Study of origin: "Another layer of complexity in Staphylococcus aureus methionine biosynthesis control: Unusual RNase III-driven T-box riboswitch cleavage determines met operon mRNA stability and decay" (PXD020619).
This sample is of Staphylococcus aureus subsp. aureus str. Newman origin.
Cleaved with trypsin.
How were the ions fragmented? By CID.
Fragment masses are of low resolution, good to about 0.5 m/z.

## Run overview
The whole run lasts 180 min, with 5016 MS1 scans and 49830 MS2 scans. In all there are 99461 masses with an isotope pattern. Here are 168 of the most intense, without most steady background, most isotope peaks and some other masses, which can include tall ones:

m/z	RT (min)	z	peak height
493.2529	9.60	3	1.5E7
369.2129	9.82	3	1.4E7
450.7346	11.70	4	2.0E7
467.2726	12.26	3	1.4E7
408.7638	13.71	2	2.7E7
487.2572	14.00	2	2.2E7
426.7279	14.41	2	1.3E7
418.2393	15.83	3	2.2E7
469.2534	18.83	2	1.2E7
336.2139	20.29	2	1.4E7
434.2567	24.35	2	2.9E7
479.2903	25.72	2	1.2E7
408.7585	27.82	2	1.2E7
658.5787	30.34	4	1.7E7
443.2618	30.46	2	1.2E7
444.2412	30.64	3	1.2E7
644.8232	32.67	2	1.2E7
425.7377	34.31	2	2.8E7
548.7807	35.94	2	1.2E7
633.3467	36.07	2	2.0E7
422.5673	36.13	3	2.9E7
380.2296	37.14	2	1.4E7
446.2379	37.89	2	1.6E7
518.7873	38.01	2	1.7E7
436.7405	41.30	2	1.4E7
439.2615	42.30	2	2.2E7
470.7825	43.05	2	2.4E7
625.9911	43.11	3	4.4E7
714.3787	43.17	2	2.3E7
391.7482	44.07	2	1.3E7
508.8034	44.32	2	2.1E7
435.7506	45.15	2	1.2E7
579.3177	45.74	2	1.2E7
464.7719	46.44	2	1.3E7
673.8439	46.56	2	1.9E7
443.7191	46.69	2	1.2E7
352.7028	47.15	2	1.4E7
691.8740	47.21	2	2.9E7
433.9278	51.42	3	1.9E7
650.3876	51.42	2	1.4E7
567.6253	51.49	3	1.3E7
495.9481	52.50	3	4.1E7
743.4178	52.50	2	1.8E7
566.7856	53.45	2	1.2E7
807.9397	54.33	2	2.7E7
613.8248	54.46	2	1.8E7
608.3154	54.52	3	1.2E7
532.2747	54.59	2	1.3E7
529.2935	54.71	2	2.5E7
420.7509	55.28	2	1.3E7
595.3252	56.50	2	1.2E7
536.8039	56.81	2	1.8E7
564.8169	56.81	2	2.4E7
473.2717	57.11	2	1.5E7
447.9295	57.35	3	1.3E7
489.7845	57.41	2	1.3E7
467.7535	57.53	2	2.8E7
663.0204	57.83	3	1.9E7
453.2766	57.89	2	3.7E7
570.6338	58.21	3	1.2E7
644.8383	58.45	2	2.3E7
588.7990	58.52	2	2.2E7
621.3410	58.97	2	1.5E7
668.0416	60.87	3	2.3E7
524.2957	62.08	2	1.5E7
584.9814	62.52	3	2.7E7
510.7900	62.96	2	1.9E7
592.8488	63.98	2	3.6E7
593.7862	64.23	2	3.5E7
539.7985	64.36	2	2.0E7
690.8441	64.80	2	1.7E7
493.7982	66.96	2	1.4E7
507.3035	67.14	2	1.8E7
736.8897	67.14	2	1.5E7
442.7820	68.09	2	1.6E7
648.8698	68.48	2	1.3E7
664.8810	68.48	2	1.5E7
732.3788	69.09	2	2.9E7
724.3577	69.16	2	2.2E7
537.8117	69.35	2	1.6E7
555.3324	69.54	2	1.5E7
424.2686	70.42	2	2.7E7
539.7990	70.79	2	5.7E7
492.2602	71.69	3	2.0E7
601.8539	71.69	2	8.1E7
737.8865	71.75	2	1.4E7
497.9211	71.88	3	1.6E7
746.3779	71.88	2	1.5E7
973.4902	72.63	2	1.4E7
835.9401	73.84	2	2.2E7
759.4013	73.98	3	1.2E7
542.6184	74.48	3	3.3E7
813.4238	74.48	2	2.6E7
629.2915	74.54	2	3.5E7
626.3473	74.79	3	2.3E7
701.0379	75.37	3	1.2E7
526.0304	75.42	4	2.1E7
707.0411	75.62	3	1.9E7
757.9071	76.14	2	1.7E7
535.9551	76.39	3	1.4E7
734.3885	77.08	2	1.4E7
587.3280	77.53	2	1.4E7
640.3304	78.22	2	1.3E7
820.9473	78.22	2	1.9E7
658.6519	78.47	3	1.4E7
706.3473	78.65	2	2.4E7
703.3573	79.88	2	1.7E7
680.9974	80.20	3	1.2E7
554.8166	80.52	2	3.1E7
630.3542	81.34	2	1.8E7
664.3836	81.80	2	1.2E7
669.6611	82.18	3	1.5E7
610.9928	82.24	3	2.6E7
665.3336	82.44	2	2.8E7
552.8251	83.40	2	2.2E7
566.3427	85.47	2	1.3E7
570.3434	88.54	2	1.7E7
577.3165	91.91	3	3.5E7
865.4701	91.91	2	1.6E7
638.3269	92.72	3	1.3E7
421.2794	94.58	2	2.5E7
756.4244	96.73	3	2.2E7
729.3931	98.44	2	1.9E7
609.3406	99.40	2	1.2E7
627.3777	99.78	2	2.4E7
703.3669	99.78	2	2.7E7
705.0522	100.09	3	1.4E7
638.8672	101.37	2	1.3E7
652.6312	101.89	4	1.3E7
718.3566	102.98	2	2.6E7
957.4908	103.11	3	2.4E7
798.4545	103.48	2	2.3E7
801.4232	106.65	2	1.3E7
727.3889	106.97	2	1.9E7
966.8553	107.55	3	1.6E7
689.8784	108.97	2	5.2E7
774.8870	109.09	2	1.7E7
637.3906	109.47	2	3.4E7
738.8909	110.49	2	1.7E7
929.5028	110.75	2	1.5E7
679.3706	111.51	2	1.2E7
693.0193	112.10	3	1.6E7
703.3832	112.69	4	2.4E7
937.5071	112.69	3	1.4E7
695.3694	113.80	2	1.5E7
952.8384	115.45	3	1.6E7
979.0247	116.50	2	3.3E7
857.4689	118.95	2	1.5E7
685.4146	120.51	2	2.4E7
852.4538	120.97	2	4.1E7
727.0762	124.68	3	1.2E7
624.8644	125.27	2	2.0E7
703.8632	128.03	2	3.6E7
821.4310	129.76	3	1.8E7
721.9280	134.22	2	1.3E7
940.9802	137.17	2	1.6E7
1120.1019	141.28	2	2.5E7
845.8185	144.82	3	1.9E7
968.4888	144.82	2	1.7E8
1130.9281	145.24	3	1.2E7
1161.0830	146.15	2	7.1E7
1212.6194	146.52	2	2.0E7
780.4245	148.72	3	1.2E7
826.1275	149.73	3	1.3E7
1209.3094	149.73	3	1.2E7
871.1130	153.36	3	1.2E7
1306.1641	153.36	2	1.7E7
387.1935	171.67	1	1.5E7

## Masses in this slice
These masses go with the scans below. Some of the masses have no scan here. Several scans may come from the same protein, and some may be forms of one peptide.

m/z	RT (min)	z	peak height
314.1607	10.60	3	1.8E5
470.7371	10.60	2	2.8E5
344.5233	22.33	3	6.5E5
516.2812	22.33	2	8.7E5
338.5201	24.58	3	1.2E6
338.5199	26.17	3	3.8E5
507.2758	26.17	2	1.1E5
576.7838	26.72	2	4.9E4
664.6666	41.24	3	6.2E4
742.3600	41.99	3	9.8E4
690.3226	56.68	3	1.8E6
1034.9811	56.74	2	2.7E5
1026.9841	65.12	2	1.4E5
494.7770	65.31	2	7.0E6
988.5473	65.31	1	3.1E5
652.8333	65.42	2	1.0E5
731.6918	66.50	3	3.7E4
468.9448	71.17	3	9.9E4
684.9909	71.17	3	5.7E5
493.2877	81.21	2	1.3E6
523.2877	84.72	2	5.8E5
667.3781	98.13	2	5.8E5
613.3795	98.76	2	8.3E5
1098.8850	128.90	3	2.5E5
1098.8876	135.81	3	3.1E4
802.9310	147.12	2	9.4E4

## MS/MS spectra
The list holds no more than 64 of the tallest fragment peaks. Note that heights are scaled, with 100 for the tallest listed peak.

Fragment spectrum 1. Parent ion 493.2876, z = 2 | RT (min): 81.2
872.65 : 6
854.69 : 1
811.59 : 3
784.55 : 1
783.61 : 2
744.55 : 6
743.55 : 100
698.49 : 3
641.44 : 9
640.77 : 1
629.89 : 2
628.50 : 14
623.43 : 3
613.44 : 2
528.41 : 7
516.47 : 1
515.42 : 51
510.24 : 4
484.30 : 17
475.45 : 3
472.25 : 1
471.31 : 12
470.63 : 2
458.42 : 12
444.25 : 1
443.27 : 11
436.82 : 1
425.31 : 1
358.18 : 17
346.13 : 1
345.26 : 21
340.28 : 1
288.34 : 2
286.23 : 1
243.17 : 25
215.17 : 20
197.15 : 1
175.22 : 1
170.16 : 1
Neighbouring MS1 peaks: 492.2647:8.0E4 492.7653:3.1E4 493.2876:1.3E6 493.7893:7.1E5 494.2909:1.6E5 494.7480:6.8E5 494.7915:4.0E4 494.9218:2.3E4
Marked peaks: y1 (175.22), a2 (215.17), b2 (243.17), y2 (288.34), y3 (345.26), b3 (358.18), a4 (443.27), y4 (458.42), b4 (471.31), b4 iso1 (472.25), prec-H2O^2 (484.30), b5-H2O (510.24), y5 (515.42), y5 iso1 (516.47), b5 (528.41), a6 (613.44), b6-H2O (623.43), y6 (628.50), b6 (641.44), b7 (698.49), y7 (743.55), y7 iso1 (744.55), b8 (811.59), y8 (872.65)
Proposed peptides: {"LEDLGLGLR": "99%"}
Protein: DNA-directed RNA polymerase subunit alpha (rpoA, A6QJ66)

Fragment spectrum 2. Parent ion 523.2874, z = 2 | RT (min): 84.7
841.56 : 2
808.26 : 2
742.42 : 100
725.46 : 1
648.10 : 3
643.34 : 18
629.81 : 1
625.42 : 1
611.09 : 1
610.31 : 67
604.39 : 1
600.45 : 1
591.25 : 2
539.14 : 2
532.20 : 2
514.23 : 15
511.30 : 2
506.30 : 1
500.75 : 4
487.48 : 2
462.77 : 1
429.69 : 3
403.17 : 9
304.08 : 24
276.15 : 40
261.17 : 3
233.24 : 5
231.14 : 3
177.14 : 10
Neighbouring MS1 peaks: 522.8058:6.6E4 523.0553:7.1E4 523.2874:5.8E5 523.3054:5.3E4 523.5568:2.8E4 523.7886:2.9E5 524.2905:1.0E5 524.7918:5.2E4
Marked peaks: a1 (177.14), a2 (276.15), y2 or b2 (304.08), b3 (403.17), y5 (643.34), y6 (742.42)
Proposed peptides: {"[+57.0215]-FVVEPLER": "85%"}
Protein: DNA-directed RNA polymerase subunit alpha (rpoA, A6QJ66)

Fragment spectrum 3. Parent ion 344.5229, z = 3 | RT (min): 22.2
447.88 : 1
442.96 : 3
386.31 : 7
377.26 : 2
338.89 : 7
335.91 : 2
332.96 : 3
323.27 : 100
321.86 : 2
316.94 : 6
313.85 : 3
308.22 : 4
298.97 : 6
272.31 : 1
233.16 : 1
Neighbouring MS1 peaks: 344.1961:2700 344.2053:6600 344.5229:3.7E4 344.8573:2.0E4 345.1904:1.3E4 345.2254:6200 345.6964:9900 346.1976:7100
Marked peaks: y5^2 (321.86), y6^2 (386.31), y7^2 (442.96)
Proposed peptides: {"M[+15.9949]IEIEKPR": "90%"}
Protein: DNA-directed RNA polymerase subunit alpha (rpoA, A6QJ66)

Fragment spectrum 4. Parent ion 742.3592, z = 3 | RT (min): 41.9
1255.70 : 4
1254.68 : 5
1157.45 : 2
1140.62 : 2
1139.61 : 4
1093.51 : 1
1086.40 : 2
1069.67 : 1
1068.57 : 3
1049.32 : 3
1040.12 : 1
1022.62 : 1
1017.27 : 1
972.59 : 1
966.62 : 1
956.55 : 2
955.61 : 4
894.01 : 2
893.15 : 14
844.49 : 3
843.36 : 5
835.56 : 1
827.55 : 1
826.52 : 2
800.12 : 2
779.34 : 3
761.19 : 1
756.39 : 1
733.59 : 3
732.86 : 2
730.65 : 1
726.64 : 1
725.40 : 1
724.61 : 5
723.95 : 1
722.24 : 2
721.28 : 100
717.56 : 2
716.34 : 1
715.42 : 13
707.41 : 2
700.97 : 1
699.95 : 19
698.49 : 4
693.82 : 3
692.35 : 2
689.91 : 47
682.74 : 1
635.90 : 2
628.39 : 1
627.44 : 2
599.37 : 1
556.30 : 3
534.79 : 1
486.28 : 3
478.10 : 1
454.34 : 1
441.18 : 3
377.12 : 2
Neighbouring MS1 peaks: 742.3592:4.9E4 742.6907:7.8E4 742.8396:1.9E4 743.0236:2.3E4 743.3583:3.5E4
Marked peaks: y3 (441.18), y8^2 (486.28), y4 (556.30), y11^2 (635.90), b7 (698.49), y12^2 (699.95), b15^2 (800.12), b8 (826.52), b8 iso1 (827.55), y7 (843.36), b17^2 (893.15), b9 (955.61), b9 iso1 (956.55), b12 (1254.68), b12 iso1 (1255.70)
Proposed peptides: {"RAGINSVQELADKSEADM[+15.9949]M[+15.9949]K": "99%"}
Protein: DNA-directed RNA polymerase subunit alpha (rpoA, A6QJ66)

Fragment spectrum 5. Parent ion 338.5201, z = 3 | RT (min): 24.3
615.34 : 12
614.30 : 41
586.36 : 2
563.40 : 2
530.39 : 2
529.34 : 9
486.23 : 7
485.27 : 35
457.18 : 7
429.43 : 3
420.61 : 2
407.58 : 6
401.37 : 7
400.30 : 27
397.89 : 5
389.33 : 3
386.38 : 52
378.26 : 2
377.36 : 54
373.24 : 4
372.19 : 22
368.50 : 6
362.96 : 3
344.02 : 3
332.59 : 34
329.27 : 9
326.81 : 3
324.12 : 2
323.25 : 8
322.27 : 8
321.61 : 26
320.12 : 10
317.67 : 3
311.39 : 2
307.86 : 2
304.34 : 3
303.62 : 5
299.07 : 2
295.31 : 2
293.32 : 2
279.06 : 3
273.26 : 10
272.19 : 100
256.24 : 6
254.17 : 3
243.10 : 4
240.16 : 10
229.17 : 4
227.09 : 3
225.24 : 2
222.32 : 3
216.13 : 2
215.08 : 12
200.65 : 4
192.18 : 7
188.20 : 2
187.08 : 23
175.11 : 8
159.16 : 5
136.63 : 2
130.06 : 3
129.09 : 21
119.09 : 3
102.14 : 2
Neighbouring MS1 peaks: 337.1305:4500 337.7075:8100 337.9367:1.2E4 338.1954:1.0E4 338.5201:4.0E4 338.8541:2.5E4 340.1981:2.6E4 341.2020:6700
Marked peaks: y1 (175.11), y5^3 (215.08), y2-H2O (254.17), y2 (272.19), y5^2 (321.61), prec-H2O^3 (332.59), b3 (372.19), b3 iso1 (373.24), y6^2 (377.36), y3 (400.30), y3 iso1 (401.37), b4 (485.27), b4 iso1 (486.23), y4 (529.34), y4 iso1 (530.39), b5 (614.30), b5 iso1 (615.34)
Proposed peptides: {"M[+15.9949]IE[-18.0106]IEKPR": "80%"}
Protein: DNA-directed RNA polymerase subunit alpha (rpoA, A6QJ66), if the peptide is right

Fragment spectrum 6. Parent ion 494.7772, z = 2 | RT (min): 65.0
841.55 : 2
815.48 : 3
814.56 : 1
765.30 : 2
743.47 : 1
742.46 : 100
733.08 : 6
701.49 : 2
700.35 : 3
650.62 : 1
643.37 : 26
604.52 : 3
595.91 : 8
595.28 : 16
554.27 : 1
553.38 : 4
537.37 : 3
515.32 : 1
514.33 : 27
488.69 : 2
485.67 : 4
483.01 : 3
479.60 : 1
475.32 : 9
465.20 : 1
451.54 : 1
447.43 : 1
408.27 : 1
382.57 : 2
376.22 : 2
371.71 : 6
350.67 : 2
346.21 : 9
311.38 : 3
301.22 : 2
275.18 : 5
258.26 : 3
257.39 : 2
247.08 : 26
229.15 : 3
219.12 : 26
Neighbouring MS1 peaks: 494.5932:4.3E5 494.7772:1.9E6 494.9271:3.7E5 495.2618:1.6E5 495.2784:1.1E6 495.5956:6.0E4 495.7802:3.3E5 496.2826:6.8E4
Against scan 2, the neutral mass is about 57.02 Da lighter. Shared peaks include scan 2's y5 and y6. Shifted by that mass: scan 2's b3 to 346.21.
Marked peaks: a2 (219.12), b2-H2O (229.15), b2 (247.08), b3 (346.21), y6^2 (371.71), b4 (475.32), y4 (514.33), y4 iso1 (515.32), y5 (643.37), y6 (742.46), y6 iso1 (743.47)
Proposed peptides: {"FVVEPLER": "99%"}
Protein: DNA-directed RNA polymerase subunit alpha (rpoA, A6QJ66)

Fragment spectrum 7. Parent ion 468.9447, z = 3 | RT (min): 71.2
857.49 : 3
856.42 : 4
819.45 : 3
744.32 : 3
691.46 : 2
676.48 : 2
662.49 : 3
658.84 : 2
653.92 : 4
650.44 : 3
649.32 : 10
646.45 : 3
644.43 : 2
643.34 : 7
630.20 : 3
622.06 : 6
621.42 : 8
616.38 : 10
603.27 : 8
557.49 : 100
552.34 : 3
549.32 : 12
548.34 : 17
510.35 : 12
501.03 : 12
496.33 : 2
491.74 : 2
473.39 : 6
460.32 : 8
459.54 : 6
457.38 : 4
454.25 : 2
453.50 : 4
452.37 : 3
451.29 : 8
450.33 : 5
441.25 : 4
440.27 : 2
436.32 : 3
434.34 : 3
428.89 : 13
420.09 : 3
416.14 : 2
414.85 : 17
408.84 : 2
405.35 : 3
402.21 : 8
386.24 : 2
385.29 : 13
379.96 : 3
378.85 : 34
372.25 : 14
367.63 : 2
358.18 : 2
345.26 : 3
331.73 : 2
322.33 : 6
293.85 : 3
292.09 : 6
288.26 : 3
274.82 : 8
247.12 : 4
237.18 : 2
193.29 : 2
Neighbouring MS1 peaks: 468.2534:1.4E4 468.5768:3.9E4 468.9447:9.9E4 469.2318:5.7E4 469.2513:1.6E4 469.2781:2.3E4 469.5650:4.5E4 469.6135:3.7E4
Marked peaks: b2 (292.09), y10^3 (372.25), y7^2 (378.85), b3 (405.35), y11^3 (414.85), y3 (416.14), y4 (473.39), y9^2 (501.03), y10-H2O^2 (548.34), y10^2 (557.49), y6 (643.34), y6 iso1 (644.43), b5 (649.32), b5 iso1 (650.44), b7 (819.45)
Proposed peptides: {"YKLEDLGLGLRK": "99%"}
Protein: DNA-directed RNA polymerase subunit alpha (rpoA, A6QJ66)

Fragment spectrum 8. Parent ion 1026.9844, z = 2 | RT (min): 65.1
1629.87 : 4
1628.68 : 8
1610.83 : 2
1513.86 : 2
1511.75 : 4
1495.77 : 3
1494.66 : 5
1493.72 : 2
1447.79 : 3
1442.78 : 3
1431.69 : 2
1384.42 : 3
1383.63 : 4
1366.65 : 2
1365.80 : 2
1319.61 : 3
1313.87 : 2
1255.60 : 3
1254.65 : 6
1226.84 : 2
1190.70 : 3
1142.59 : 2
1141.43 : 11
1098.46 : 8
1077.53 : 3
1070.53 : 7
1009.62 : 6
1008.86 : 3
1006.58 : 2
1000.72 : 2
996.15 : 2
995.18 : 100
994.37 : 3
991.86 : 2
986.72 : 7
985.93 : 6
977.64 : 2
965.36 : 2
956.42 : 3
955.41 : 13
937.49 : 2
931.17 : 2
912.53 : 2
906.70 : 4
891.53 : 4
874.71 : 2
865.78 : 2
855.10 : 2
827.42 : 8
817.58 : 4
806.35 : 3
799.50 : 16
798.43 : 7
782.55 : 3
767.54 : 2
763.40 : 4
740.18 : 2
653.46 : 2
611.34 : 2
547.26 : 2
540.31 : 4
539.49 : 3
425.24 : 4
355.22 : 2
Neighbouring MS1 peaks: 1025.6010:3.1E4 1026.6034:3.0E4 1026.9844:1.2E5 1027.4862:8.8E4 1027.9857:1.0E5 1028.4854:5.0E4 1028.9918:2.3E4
Marked peaks: y4 (540.31), y5 (611.34), b7-NH3 (653.46), b8-NH3 (782.55), b8 (799.50), y7 (827.42), b9 (912.53), y8-H2O (937.49), y8 (955.41), y8 iso1 (956.42), y9 (1070.53), b11 (1098.46), y10 (1141.43), y10 iso1 (1142.59), b12 (1226.84), y11 (1254.65), y11 iso1 (1255.60), y12-H2O (1365.80), y12-NH3 (1366.65), y12 (1383.63), b14 (1442.78), y13-H2O (1493.72), y13-NH3 (1494.66), y13 (1511.75), b15 (1513.86), b16 (1628.68), b16 iso1 (1629.87)
Proposed peptides: {"AGINSVQELADKSEADMM[+15.9949]K": "55%", "AGINSVQELADKSEADM[+15.9949]MK": "40%"}
The peaks do not settle the modification site.
Protein: DNA-directed RNA polymerase subunit alpha (rpoA, A6QJ66)

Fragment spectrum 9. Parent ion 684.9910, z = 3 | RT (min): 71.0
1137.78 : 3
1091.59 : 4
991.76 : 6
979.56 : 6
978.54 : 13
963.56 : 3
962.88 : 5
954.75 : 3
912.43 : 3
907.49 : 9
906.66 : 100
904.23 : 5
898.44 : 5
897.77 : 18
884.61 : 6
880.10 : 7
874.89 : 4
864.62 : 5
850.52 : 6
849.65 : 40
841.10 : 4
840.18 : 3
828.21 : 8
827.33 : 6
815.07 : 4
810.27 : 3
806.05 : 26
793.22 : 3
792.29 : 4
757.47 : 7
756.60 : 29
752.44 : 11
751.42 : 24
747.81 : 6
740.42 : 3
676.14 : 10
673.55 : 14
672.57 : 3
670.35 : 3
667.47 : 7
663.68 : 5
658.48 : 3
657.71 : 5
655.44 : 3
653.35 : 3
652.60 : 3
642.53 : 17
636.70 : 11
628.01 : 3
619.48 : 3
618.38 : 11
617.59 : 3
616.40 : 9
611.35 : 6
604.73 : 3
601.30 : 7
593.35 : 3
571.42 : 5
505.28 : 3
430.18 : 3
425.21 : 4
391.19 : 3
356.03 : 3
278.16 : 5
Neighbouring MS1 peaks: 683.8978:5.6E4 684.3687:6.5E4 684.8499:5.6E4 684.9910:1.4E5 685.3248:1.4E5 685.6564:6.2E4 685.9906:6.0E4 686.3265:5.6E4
Marked peaks: y2 (278.16), y10^2 (571.42), y5 (611.35), y11^2 (628.01), y17^3 (642.53), b7-NH3 (653.35), b7 (670.35), y6 (740.42), y13^2 (756.60), y14^2 or b16-H2O^2 (806.05), b16^2 (815.07), y7 (827.33), y15^2 (849.65), y16-H2O^2 or y16-NH3^2 (897.77), y16^2 (906.66), b9 (912.43)
Proposed peptides: {"AGINSVQELADKSEADM[+15.9949]MK": "60%", "AGINSVQELADKSEADMM[+15.9949]K": "35%"}
The peaks do not settle the modification site.
Protein: DNA-directed RNA polymerase subunit alpha (rpoA, A6QJ66)

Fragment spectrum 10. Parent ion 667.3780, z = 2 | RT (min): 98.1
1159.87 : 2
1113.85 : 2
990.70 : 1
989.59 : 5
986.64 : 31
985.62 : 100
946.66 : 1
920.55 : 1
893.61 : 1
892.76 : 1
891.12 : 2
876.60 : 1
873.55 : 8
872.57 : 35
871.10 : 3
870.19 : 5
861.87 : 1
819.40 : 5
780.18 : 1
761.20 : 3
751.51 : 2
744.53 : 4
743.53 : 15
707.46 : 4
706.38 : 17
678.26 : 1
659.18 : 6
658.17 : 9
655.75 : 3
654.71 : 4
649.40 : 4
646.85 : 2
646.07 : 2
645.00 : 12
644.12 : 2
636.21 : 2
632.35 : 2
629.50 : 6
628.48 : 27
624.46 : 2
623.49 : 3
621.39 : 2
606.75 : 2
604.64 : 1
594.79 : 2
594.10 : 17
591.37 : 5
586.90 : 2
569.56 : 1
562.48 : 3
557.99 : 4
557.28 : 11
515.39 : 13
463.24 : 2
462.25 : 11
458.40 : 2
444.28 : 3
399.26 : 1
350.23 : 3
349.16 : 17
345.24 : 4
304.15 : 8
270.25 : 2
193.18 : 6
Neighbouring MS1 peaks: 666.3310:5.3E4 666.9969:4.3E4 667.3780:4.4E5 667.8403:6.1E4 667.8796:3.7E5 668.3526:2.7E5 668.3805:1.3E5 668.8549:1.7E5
Compared with scan 1, the neutral mass is about 348.18 Da heavier. The peaks in common include scan 1's y3, y4, y5, y6, y7 and y8. Shifted by that mass: that scan's b2 to 591.37 (b4 here), b3 to 706.38 (b5 here), b4 to 819.40 (b6 here), b6 to 989.59 (b8 here), b8 to 1159.87 (b10 here).
Marked peaks: a1 (193.18), y3 (345.24), b2 (349.16), b2 iso1 (350.23), b3-H2O (444.28), y4 (458.40), b3 (462.25), b3 iso1 (463.24), y5 (515.39), y10^2 (557.28), b4 (591.37), y6 (628.48), y6 iso1 (629.50), prec-H2O^2 (658.17), b5 (706.38), b5 iso1 (707.46), y7 (743.53), y7 iso1 (744.53), b6 (819.40), y8 (872.57), y8 iso1 (873.55), y9 (985.62), y9 iso1 (986.64), b8 (989.59), b8 iso1 (990.70), y10 (1113.85), b10 (1159.87)
Proposed peptides: {"[+57.0215]-YKLEDLGLGLR": "85%"}
Protein: DNA-directed RNA polymerase subunit alpha (rpoA, A6QJ66)

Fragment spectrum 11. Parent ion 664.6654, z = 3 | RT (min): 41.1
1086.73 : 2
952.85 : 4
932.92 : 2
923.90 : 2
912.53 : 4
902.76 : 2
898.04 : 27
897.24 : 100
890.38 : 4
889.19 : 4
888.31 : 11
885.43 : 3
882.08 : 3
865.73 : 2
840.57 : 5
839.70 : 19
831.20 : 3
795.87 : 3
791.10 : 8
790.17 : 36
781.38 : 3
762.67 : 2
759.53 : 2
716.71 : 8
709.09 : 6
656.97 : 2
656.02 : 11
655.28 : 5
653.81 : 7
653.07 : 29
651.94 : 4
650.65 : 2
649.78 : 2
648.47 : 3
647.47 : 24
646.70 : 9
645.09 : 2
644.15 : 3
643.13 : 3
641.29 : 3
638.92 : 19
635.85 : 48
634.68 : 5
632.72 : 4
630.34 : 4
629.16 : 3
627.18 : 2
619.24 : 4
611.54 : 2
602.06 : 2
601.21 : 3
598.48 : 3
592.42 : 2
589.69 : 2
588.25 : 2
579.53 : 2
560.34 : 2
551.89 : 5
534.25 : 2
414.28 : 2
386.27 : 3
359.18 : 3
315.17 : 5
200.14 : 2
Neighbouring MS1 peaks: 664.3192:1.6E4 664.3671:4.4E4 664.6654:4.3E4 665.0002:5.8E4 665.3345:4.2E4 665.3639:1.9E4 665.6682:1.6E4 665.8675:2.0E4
Marked peaks: b2 (200.14), b3 (315.17), y9^2 (551.89), y11^2 (651.94), y13^2 (790.17), y14^2 (839.70), y15-H2O^2 or y15-NH3^2 (888.31), y15^2 (897.24)
Proposed peptides: {"AQDVFETVSQKPHYTNK": "99%"}
Protein: DNA-binding response regulator (NWMN_1740, A0A0H3K994)

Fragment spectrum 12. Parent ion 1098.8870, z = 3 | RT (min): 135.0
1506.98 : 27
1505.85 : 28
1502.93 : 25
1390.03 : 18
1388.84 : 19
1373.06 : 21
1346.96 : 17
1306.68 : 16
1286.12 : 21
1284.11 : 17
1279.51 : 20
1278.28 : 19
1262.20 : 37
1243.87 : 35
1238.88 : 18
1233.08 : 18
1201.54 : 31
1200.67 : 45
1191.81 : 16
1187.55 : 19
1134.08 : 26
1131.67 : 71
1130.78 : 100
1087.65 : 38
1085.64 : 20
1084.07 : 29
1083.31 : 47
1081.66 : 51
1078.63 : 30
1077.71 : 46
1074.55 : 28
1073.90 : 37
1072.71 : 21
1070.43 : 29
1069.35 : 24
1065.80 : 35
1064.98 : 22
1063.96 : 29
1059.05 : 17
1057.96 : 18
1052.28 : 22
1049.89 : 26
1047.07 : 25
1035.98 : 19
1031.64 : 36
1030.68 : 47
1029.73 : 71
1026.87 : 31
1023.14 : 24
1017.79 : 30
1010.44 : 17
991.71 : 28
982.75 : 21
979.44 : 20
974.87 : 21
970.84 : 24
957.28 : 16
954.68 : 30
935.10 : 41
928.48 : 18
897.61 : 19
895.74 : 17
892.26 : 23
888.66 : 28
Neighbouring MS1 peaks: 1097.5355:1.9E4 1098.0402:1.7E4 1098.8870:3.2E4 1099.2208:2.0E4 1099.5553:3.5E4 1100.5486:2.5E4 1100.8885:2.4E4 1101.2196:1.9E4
Marked peaks: y17^2 (895.74), b17^2 (954.68), b19^2 (1026.87), y10 (1029.73), y10 iso1 (1030.68), b10 (1077.71), b10 iso1 (1078.63), b20^2 (1083.31), y11 (1130.78), y11 iso1 (1131.67), y12 (1243.87), b13-H2O (1388.84), b13-H2O iso1 (1390.03), y15 (1502.93), b14 or y28^2 (1505.85)
Proposed peptides: {"VGQSSDFDKLTLDVWTN[+0.9840]GSITPQESVSLAAK": "40%"}
Protein: DNA-directed RNA polymerase subunit alpha (rpoA, A6QJ66), if the peptide is right

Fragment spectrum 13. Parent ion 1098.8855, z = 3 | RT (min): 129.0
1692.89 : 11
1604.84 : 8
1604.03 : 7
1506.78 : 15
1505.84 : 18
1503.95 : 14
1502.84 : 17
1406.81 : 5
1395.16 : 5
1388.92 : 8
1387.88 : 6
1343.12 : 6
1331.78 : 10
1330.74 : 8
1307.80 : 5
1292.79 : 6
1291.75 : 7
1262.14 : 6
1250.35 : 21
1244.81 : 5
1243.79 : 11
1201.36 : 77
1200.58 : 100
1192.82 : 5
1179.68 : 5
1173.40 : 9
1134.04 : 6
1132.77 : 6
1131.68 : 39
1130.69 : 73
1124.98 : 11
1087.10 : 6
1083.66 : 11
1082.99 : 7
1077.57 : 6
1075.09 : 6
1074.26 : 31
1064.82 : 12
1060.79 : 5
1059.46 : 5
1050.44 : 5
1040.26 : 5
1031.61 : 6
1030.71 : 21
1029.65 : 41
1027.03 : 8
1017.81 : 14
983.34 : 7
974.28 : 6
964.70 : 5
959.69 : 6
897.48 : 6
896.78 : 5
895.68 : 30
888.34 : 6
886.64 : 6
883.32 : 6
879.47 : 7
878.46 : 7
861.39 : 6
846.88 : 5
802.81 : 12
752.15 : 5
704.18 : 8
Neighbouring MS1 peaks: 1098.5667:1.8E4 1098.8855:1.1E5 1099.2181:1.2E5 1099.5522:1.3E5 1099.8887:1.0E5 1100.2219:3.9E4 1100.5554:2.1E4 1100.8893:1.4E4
Marked peaks: y15^2 (752.15), y16^2 (802.81), y17^2 (895.68), b19-H2O^2 (1017.81), y10 (1029.65), y10 iso1 (1030.71), b20-H2O^2 (1074.26), b10 (1077.57), b21-H2O^2 or b21-NH3^2 (1124.98), y11 (1130.69), y11 iso1 (1131.68), b22-H2O^2 (1173.40), y12 (1243.79), y12 iso1 (1244.81), b12 (1291.75), b12 iso1 (1292.79), y13 (1330.74), y14 (1387.88), b13 (1406.81), y15 (1502.84), b14 or y28^2 (1505.84), y16 (1604.03), y16 iso1 (1604.84)
Proposed peptides: {"VGQSSDFDKLTLDVWTN[+0.9840]GSITPQESVSLAAK": "80%"}
Protein: DNA-directed RNA polymerase subunit alpha (rpoA, A6QJ66), if the peptide is right

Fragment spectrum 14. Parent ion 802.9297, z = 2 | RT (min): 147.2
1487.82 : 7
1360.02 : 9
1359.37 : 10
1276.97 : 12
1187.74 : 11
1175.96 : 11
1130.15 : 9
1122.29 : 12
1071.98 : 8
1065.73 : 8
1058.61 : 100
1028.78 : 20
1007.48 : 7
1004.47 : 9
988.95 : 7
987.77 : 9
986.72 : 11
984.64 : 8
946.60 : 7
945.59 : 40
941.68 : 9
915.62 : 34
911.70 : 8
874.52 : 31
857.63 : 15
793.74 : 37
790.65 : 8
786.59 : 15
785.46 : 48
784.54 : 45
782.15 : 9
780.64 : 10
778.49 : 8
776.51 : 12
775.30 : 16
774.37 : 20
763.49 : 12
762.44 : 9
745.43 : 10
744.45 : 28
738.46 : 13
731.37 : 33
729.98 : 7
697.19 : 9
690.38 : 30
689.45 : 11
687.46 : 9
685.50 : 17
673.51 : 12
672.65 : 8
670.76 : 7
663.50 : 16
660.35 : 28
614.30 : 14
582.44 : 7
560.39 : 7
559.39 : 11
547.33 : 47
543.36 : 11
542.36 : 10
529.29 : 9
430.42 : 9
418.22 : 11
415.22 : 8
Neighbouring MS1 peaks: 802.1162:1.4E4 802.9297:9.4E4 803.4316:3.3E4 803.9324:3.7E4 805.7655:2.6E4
Marked peaks: y4 (418.22), y5-H2O (529.29), y5 (547.33), b5-H2O (559.39), y6 (660.35), b6-NH3 (673.51), b6 (690.38), y7 (731.37), b14^2 (744.45), b7-H2O or y8-NH3 (785.46), prec-H2O^2 (793.74), b8 (874.52), y9 (915.62), b9 (945.59), b9 iso1 (946.60), y10 (1028.78), b10 (1058.61), b11 (1187.74), b14 (1487.82)
Proposed peptides: {"DNVTFILAAIEGDKV": "99%"}
Protein: protein-serine/threonine phosphatase (NWMN_1129, A0A0H3K886)

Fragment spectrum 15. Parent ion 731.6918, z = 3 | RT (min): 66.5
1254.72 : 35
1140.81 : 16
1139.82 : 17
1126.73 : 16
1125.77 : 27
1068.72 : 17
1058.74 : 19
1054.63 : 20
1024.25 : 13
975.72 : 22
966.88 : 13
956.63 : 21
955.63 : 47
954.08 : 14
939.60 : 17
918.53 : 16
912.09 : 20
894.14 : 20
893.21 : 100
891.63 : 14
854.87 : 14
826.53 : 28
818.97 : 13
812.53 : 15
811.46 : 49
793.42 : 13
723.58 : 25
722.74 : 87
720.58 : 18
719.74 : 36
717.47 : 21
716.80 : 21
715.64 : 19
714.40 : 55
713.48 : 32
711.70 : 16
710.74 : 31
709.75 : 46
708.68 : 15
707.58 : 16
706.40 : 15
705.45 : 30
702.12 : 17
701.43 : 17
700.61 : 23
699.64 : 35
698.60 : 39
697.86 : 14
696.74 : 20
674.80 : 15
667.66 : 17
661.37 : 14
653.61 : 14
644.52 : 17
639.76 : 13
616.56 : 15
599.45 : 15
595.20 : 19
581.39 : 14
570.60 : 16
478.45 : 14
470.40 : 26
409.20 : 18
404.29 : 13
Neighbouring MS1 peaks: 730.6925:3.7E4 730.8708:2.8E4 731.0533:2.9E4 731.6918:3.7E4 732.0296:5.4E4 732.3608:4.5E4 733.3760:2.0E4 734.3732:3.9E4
Against scan 4, this peptide measures about 32.00 Da lighter. Recurring here: scan 4's b7, b8, b9, b12 and b17^2. Shifted by that mass, divided by the ion's charge: scan 4's y3 to 409.20, y7 to 811.46, y8^2 to 470.40.
Marked peaks: y3 (409.20), y8^2 (470.40), b9^2 (478.45), b11^2 (570.60), b6-H2O (581.39), b6 (599.45), b7 (698.60), y7-H2O (793.42), y7 (811.46), y7 iso1 (812.53), b8 (826.53), b17^2 (893.21), y8 (939.60), b9 (955.63), b9 iso1 (956.63), b19^2 (1024.25), y9 (1054.63), b10 (1068.72), b11 (1139.82), b12 (1254.72)
Proposed peptides: {"RAGINSVQELADKSEADMMK": "99%"}
Protein: DNA-directed RNA polymerase subunit alpha (rpoA, A6QJ66)

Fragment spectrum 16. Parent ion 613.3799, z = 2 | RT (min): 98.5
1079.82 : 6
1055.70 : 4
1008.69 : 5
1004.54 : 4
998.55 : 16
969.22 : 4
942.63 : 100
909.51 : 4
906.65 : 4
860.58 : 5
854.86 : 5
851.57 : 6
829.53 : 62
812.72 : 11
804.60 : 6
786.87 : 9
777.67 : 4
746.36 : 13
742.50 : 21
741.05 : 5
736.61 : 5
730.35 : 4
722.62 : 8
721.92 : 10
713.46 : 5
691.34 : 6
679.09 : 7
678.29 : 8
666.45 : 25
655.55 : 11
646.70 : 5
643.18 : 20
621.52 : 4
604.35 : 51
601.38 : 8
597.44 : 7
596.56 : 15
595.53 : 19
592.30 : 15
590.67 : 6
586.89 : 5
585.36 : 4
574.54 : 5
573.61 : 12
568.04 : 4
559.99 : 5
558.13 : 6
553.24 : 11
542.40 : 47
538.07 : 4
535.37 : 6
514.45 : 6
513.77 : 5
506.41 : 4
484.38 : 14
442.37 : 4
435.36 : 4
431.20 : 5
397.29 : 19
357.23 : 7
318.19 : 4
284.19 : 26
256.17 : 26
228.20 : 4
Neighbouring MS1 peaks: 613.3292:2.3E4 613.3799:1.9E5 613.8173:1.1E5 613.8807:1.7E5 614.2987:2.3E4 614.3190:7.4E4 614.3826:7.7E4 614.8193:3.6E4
Marked peaks: y2-H2O (228.20), a2 (256.17), b2 (284.19), b3 (397.29), b4 (484.38), y6 (542.40), b5-H2O (553.24), prec-H2O^2 (604.35), y7 (655.55), b6-H2O (666.45), y8 (742.50), y9 (829.53), b9 (909.51), y10 (942.63), y11 (1055.70), b11 (1079.82)
Proposed peptides: {"[+57.0215]-ILLSSLPGAAVK": "85%"}
Protein: DNA-directed RNA polymerase subunit alpha (rpoA, A6QJ66)

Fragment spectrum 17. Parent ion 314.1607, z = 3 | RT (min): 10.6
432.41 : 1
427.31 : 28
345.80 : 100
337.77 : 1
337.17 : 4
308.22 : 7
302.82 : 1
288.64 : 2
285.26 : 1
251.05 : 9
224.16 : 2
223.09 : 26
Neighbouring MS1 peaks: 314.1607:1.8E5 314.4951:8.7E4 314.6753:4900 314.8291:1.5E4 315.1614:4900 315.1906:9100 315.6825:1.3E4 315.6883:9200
Marked peaks: a2 (223.09), b2 (251.05), prec-H2O^3 (308.22), y5^2 (345.80), y6^2 (427.31)
Proposed peptides: {"SYNC[+57.0215]LKR": "99%"}
Protein: DNA-directed RNA polymerase subunit alpha (rpoA, A6QJ66)

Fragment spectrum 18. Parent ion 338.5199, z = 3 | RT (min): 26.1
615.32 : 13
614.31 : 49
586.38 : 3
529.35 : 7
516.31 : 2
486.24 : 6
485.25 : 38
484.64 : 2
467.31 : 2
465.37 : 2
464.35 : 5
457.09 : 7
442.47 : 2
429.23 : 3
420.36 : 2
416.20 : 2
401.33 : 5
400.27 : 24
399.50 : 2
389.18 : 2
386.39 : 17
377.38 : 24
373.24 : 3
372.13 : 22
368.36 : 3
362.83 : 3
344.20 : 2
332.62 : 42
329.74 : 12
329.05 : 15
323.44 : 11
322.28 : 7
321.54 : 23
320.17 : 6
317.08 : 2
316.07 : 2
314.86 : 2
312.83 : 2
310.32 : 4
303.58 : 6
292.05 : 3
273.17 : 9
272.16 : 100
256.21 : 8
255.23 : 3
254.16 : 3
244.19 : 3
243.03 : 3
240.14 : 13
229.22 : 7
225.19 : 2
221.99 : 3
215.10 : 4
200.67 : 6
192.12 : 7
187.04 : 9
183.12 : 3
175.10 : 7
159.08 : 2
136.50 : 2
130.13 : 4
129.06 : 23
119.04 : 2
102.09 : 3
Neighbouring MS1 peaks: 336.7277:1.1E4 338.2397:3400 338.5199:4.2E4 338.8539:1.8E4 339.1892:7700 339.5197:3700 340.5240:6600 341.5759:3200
Marked peaks: y1 (175.10), y2-H2O (254.16), y2 (272.16), y5^2 (321.54), prec-H2O^3 (332.62), b3 (372.13), b3 iso1 (373.24), y6^2 (377.38), y3 (400.27), y3 iso1 (401.33), b7^2 (420.36), b4 (485.25), b4 iso1 (486.24), y4 (529.35), b5 (614.31), b5 iso1 (615.32)
Proposed peptides: {"M[+15.9949]IE[-18.0106]IEKPR": "85%"}
Protein: DNA-directed RNA polymerase subunit alpha (rpoA, A6QJ66)

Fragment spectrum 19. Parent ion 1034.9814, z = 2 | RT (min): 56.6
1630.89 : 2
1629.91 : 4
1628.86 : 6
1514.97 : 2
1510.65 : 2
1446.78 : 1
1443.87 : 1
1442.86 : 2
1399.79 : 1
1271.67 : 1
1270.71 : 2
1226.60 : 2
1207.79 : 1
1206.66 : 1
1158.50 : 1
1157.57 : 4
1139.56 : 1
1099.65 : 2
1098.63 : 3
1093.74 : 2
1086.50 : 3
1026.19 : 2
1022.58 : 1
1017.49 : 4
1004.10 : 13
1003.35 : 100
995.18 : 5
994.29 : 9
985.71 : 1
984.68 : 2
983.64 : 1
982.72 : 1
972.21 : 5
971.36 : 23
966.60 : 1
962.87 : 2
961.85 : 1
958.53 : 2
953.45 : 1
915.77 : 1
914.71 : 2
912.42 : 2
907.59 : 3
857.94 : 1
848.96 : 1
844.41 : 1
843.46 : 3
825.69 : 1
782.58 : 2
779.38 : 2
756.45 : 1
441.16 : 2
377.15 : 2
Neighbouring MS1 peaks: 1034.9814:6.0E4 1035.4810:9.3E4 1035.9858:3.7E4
Marked peaks: b8-NH3 (782.58), y7 (843.46), y7 iso1 (844.41), b9 (912.42), y8 (971.36), y8 iso1 (972.21), y9 (1086.50), b11 (1098.63), b11 iso1 (1099.65), y10 (1157.57), y10 iso1 (1158.50), y11 (1270.71), y11 iso1 (1271.67), b14 (1442.86), b14 iso1 (1443.87), y13-NH3 (1510.65), b16 (1628.86), b16 iso1 (1629.91)
Proposed peptides: {"AGINSVQELADKSEADM[+15.9949]M[+15.9949]K": "99%"}
Protein: DNA-directed RNA polymerase subunit alpha (rpoA, A6QJ66)

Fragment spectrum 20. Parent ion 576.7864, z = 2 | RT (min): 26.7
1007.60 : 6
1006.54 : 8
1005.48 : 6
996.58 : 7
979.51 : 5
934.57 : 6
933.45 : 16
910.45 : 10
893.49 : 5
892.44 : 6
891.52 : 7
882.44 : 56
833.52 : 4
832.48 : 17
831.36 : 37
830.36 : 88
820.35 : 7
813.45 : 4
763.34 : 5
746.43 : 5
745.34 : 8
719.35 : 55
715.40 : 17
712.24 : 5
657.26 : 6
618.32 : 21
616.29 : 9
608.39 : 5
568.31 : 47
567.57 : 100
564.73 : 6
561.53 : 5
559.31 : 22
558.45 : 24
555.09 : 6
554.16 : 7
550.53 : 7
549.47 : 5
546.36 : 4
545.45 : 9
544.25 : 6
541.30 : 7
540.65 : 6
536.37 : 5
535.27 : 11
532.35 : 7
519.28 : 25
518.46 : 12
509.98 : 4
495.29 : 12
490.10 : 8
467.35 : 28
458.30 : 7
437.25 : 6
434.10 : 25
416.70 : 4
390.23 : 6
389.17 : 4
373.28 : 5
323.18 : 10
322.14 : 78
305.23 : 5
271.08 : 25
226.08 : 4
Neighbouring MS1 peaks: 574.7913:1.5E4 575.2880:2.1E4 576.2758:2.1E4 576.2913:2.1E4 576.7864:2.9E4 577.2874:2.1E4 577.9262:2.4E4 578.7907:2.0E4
Marked peaks: b2 (271.08), y3-NH3 (373.28), y3 (390.23), b3 (434.10), y4 (519.28), b4 (535.27), b4 iso1 (536.37), prec-H2O^2 (567.57), b5-H2O (616.29), y5 (618.32), y6 (719.35), b6-H2O (745.34), b6 (763.34), y7 (882.44), y8-NH3 (979.51), y8 (996.58)
Proposed peptides: {"[+57.0215]-VNYTVENTR": "80%"}
Protein: DNA-directed RNA polymerase subunit alpha (rpoA, A6QJ66), if the peptide is right

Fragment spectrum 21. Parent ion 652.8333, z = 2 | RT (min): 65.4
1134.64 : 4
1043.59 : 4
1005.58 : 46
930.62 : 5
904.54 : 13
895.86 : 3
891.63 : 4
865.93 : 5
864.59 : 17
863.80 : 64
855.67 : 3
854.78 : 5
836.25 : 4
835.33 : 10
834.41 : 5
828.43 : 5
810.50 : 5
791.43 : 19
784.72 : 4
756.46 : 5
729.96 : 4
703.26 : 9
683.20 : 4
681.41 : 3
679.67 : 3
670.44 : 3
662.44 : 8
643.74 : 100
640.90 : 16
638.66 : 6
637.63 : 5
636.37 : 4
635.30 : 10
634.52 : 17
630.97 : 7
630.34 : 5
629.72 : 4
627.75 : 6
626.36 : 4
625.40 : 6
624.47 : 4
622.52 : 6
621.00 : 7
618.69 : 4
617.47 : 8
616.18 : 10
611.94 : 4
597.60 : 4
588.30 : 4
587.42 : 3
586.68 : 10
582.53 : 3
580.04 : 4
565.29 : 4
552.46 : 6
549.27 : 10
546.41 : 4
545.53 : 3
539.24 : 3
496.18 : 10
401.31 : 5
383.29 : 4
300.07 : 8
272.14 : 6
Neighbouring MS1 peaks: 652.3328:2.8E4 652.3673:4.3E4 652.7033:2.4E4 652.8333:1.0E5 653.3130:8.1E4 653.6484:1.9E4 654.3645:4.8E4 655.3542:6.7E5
Marked peaks: a2 (272.14), b3-H2O (383.29), b3 (401.31), y5 (549.27), b5-H2O (625.40), prec-H2O^2 (643.74), y6 (662.44), b6 (756.46), y7 (791.43), y8 (904.54), y9 (1005.58), y10 (1134.64)
Proposed peptides: {"[+57.0215]-IETIEISEDAK": "85%"}
Protein: DNA-directed RNA polymerase subunit alpha (rpoA, A6QJ66)

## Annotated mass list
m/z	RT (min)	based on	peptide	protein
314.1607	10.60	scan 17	SYNC[+57.0215]LKR	rpoA
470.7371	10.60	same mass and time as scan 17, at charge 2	SYNC[+57.0215]LKR	rpoA
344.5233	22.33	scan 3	M[+15.9949]IEIEKPR	rpoA
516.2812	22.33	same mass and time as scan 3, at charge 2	M[+15.9949]IEIEKPR	rpoA
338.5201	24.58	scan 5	M[+15.9949]IE[-18.0106]IEKPR (uncertain)	rpoA, if the peptide is right
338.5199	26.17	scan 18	M[+15.9949]IE[-18.0106]IEKPR	rpoA
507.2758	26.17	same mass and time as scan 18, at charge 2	M[+15.9949]IE[-18.0106]IEKPR	rpoA
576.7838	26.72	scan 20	[+57.0215]-VNYTVENTR (uncertain)	rpoA, if the peptide is right
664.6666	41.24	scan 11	AQDVFETVSQKPHYTNK	DNA-binding response regulator (A0A0H3K994)
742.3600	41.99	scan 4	RAGINSVQELADKSEADM[+15.9949]M[+15.9949]K	rpoA
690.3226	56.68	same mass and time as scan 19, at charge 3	AGINSVQELADKSEADM[+15.9949]M[+15.9949]K	rpoA
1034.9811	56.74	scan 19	AGINSVQELADKSEADM[+15.9949]M[+15.9949]K	rpoA
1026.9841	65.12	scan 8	AGINSVQELADKSEADMM[+15.9949]K (site uncertain)	rpoA
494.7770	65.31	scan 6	FVVEPLER	rpoA
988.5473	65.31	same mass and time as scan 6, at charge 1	FVVEPLER	rpoA
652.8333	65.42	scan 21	[+57.0215]-IETIEISEDAK	rpoA
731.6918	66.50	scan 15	RAGINSVQELADKSEADMMK	rpoA
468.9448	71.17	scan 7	YKLEDLGLGLRK	rpoA
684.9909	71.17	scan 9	AGINSVQELADKSEADM[+15.9949]MK (site uncertain)	rpoA
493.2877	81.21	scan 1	LEDLGLGLR	rpoA
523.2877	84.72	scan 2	[+57.0215]-FVVEPLER	rpoA
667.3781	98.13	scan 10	[+57.0215]-YKLEDLGLGLR	rpoA
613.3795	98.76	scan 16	[+57.0215]-ILLSSLPGAAVK	rpoA
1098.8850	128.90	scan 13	VGQSSDFDKLTLDVWTN[+0.9840]GSITPQESVSLAAK (uncertain)	rpoA, if the peptide is right
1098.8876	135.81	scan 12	VGQSSDFDKLTLDVWTN[+0.9840]GSITPQESVSLAAK (only a guess)	rpoA, if the peptide is right
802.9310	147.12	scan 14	DNVTFILAAIEGDKV	protein-serine/threonine phosphatase (A0A0H3K886)

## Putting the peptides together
- Scans 1, 2, 3, 4, 6, 7, 8, 9, 10, 15, 16, 17, 18, 19 and 21: 10 peptides of DNA-directed RNA polymerase subunit alpha (rpoA, A6QJ66). These scans cover residues 1-19, 23-30, 43-54, 262-287 and 301-312 of its 314 residues. Scans 5, 12, 13 and 20 may belong here too.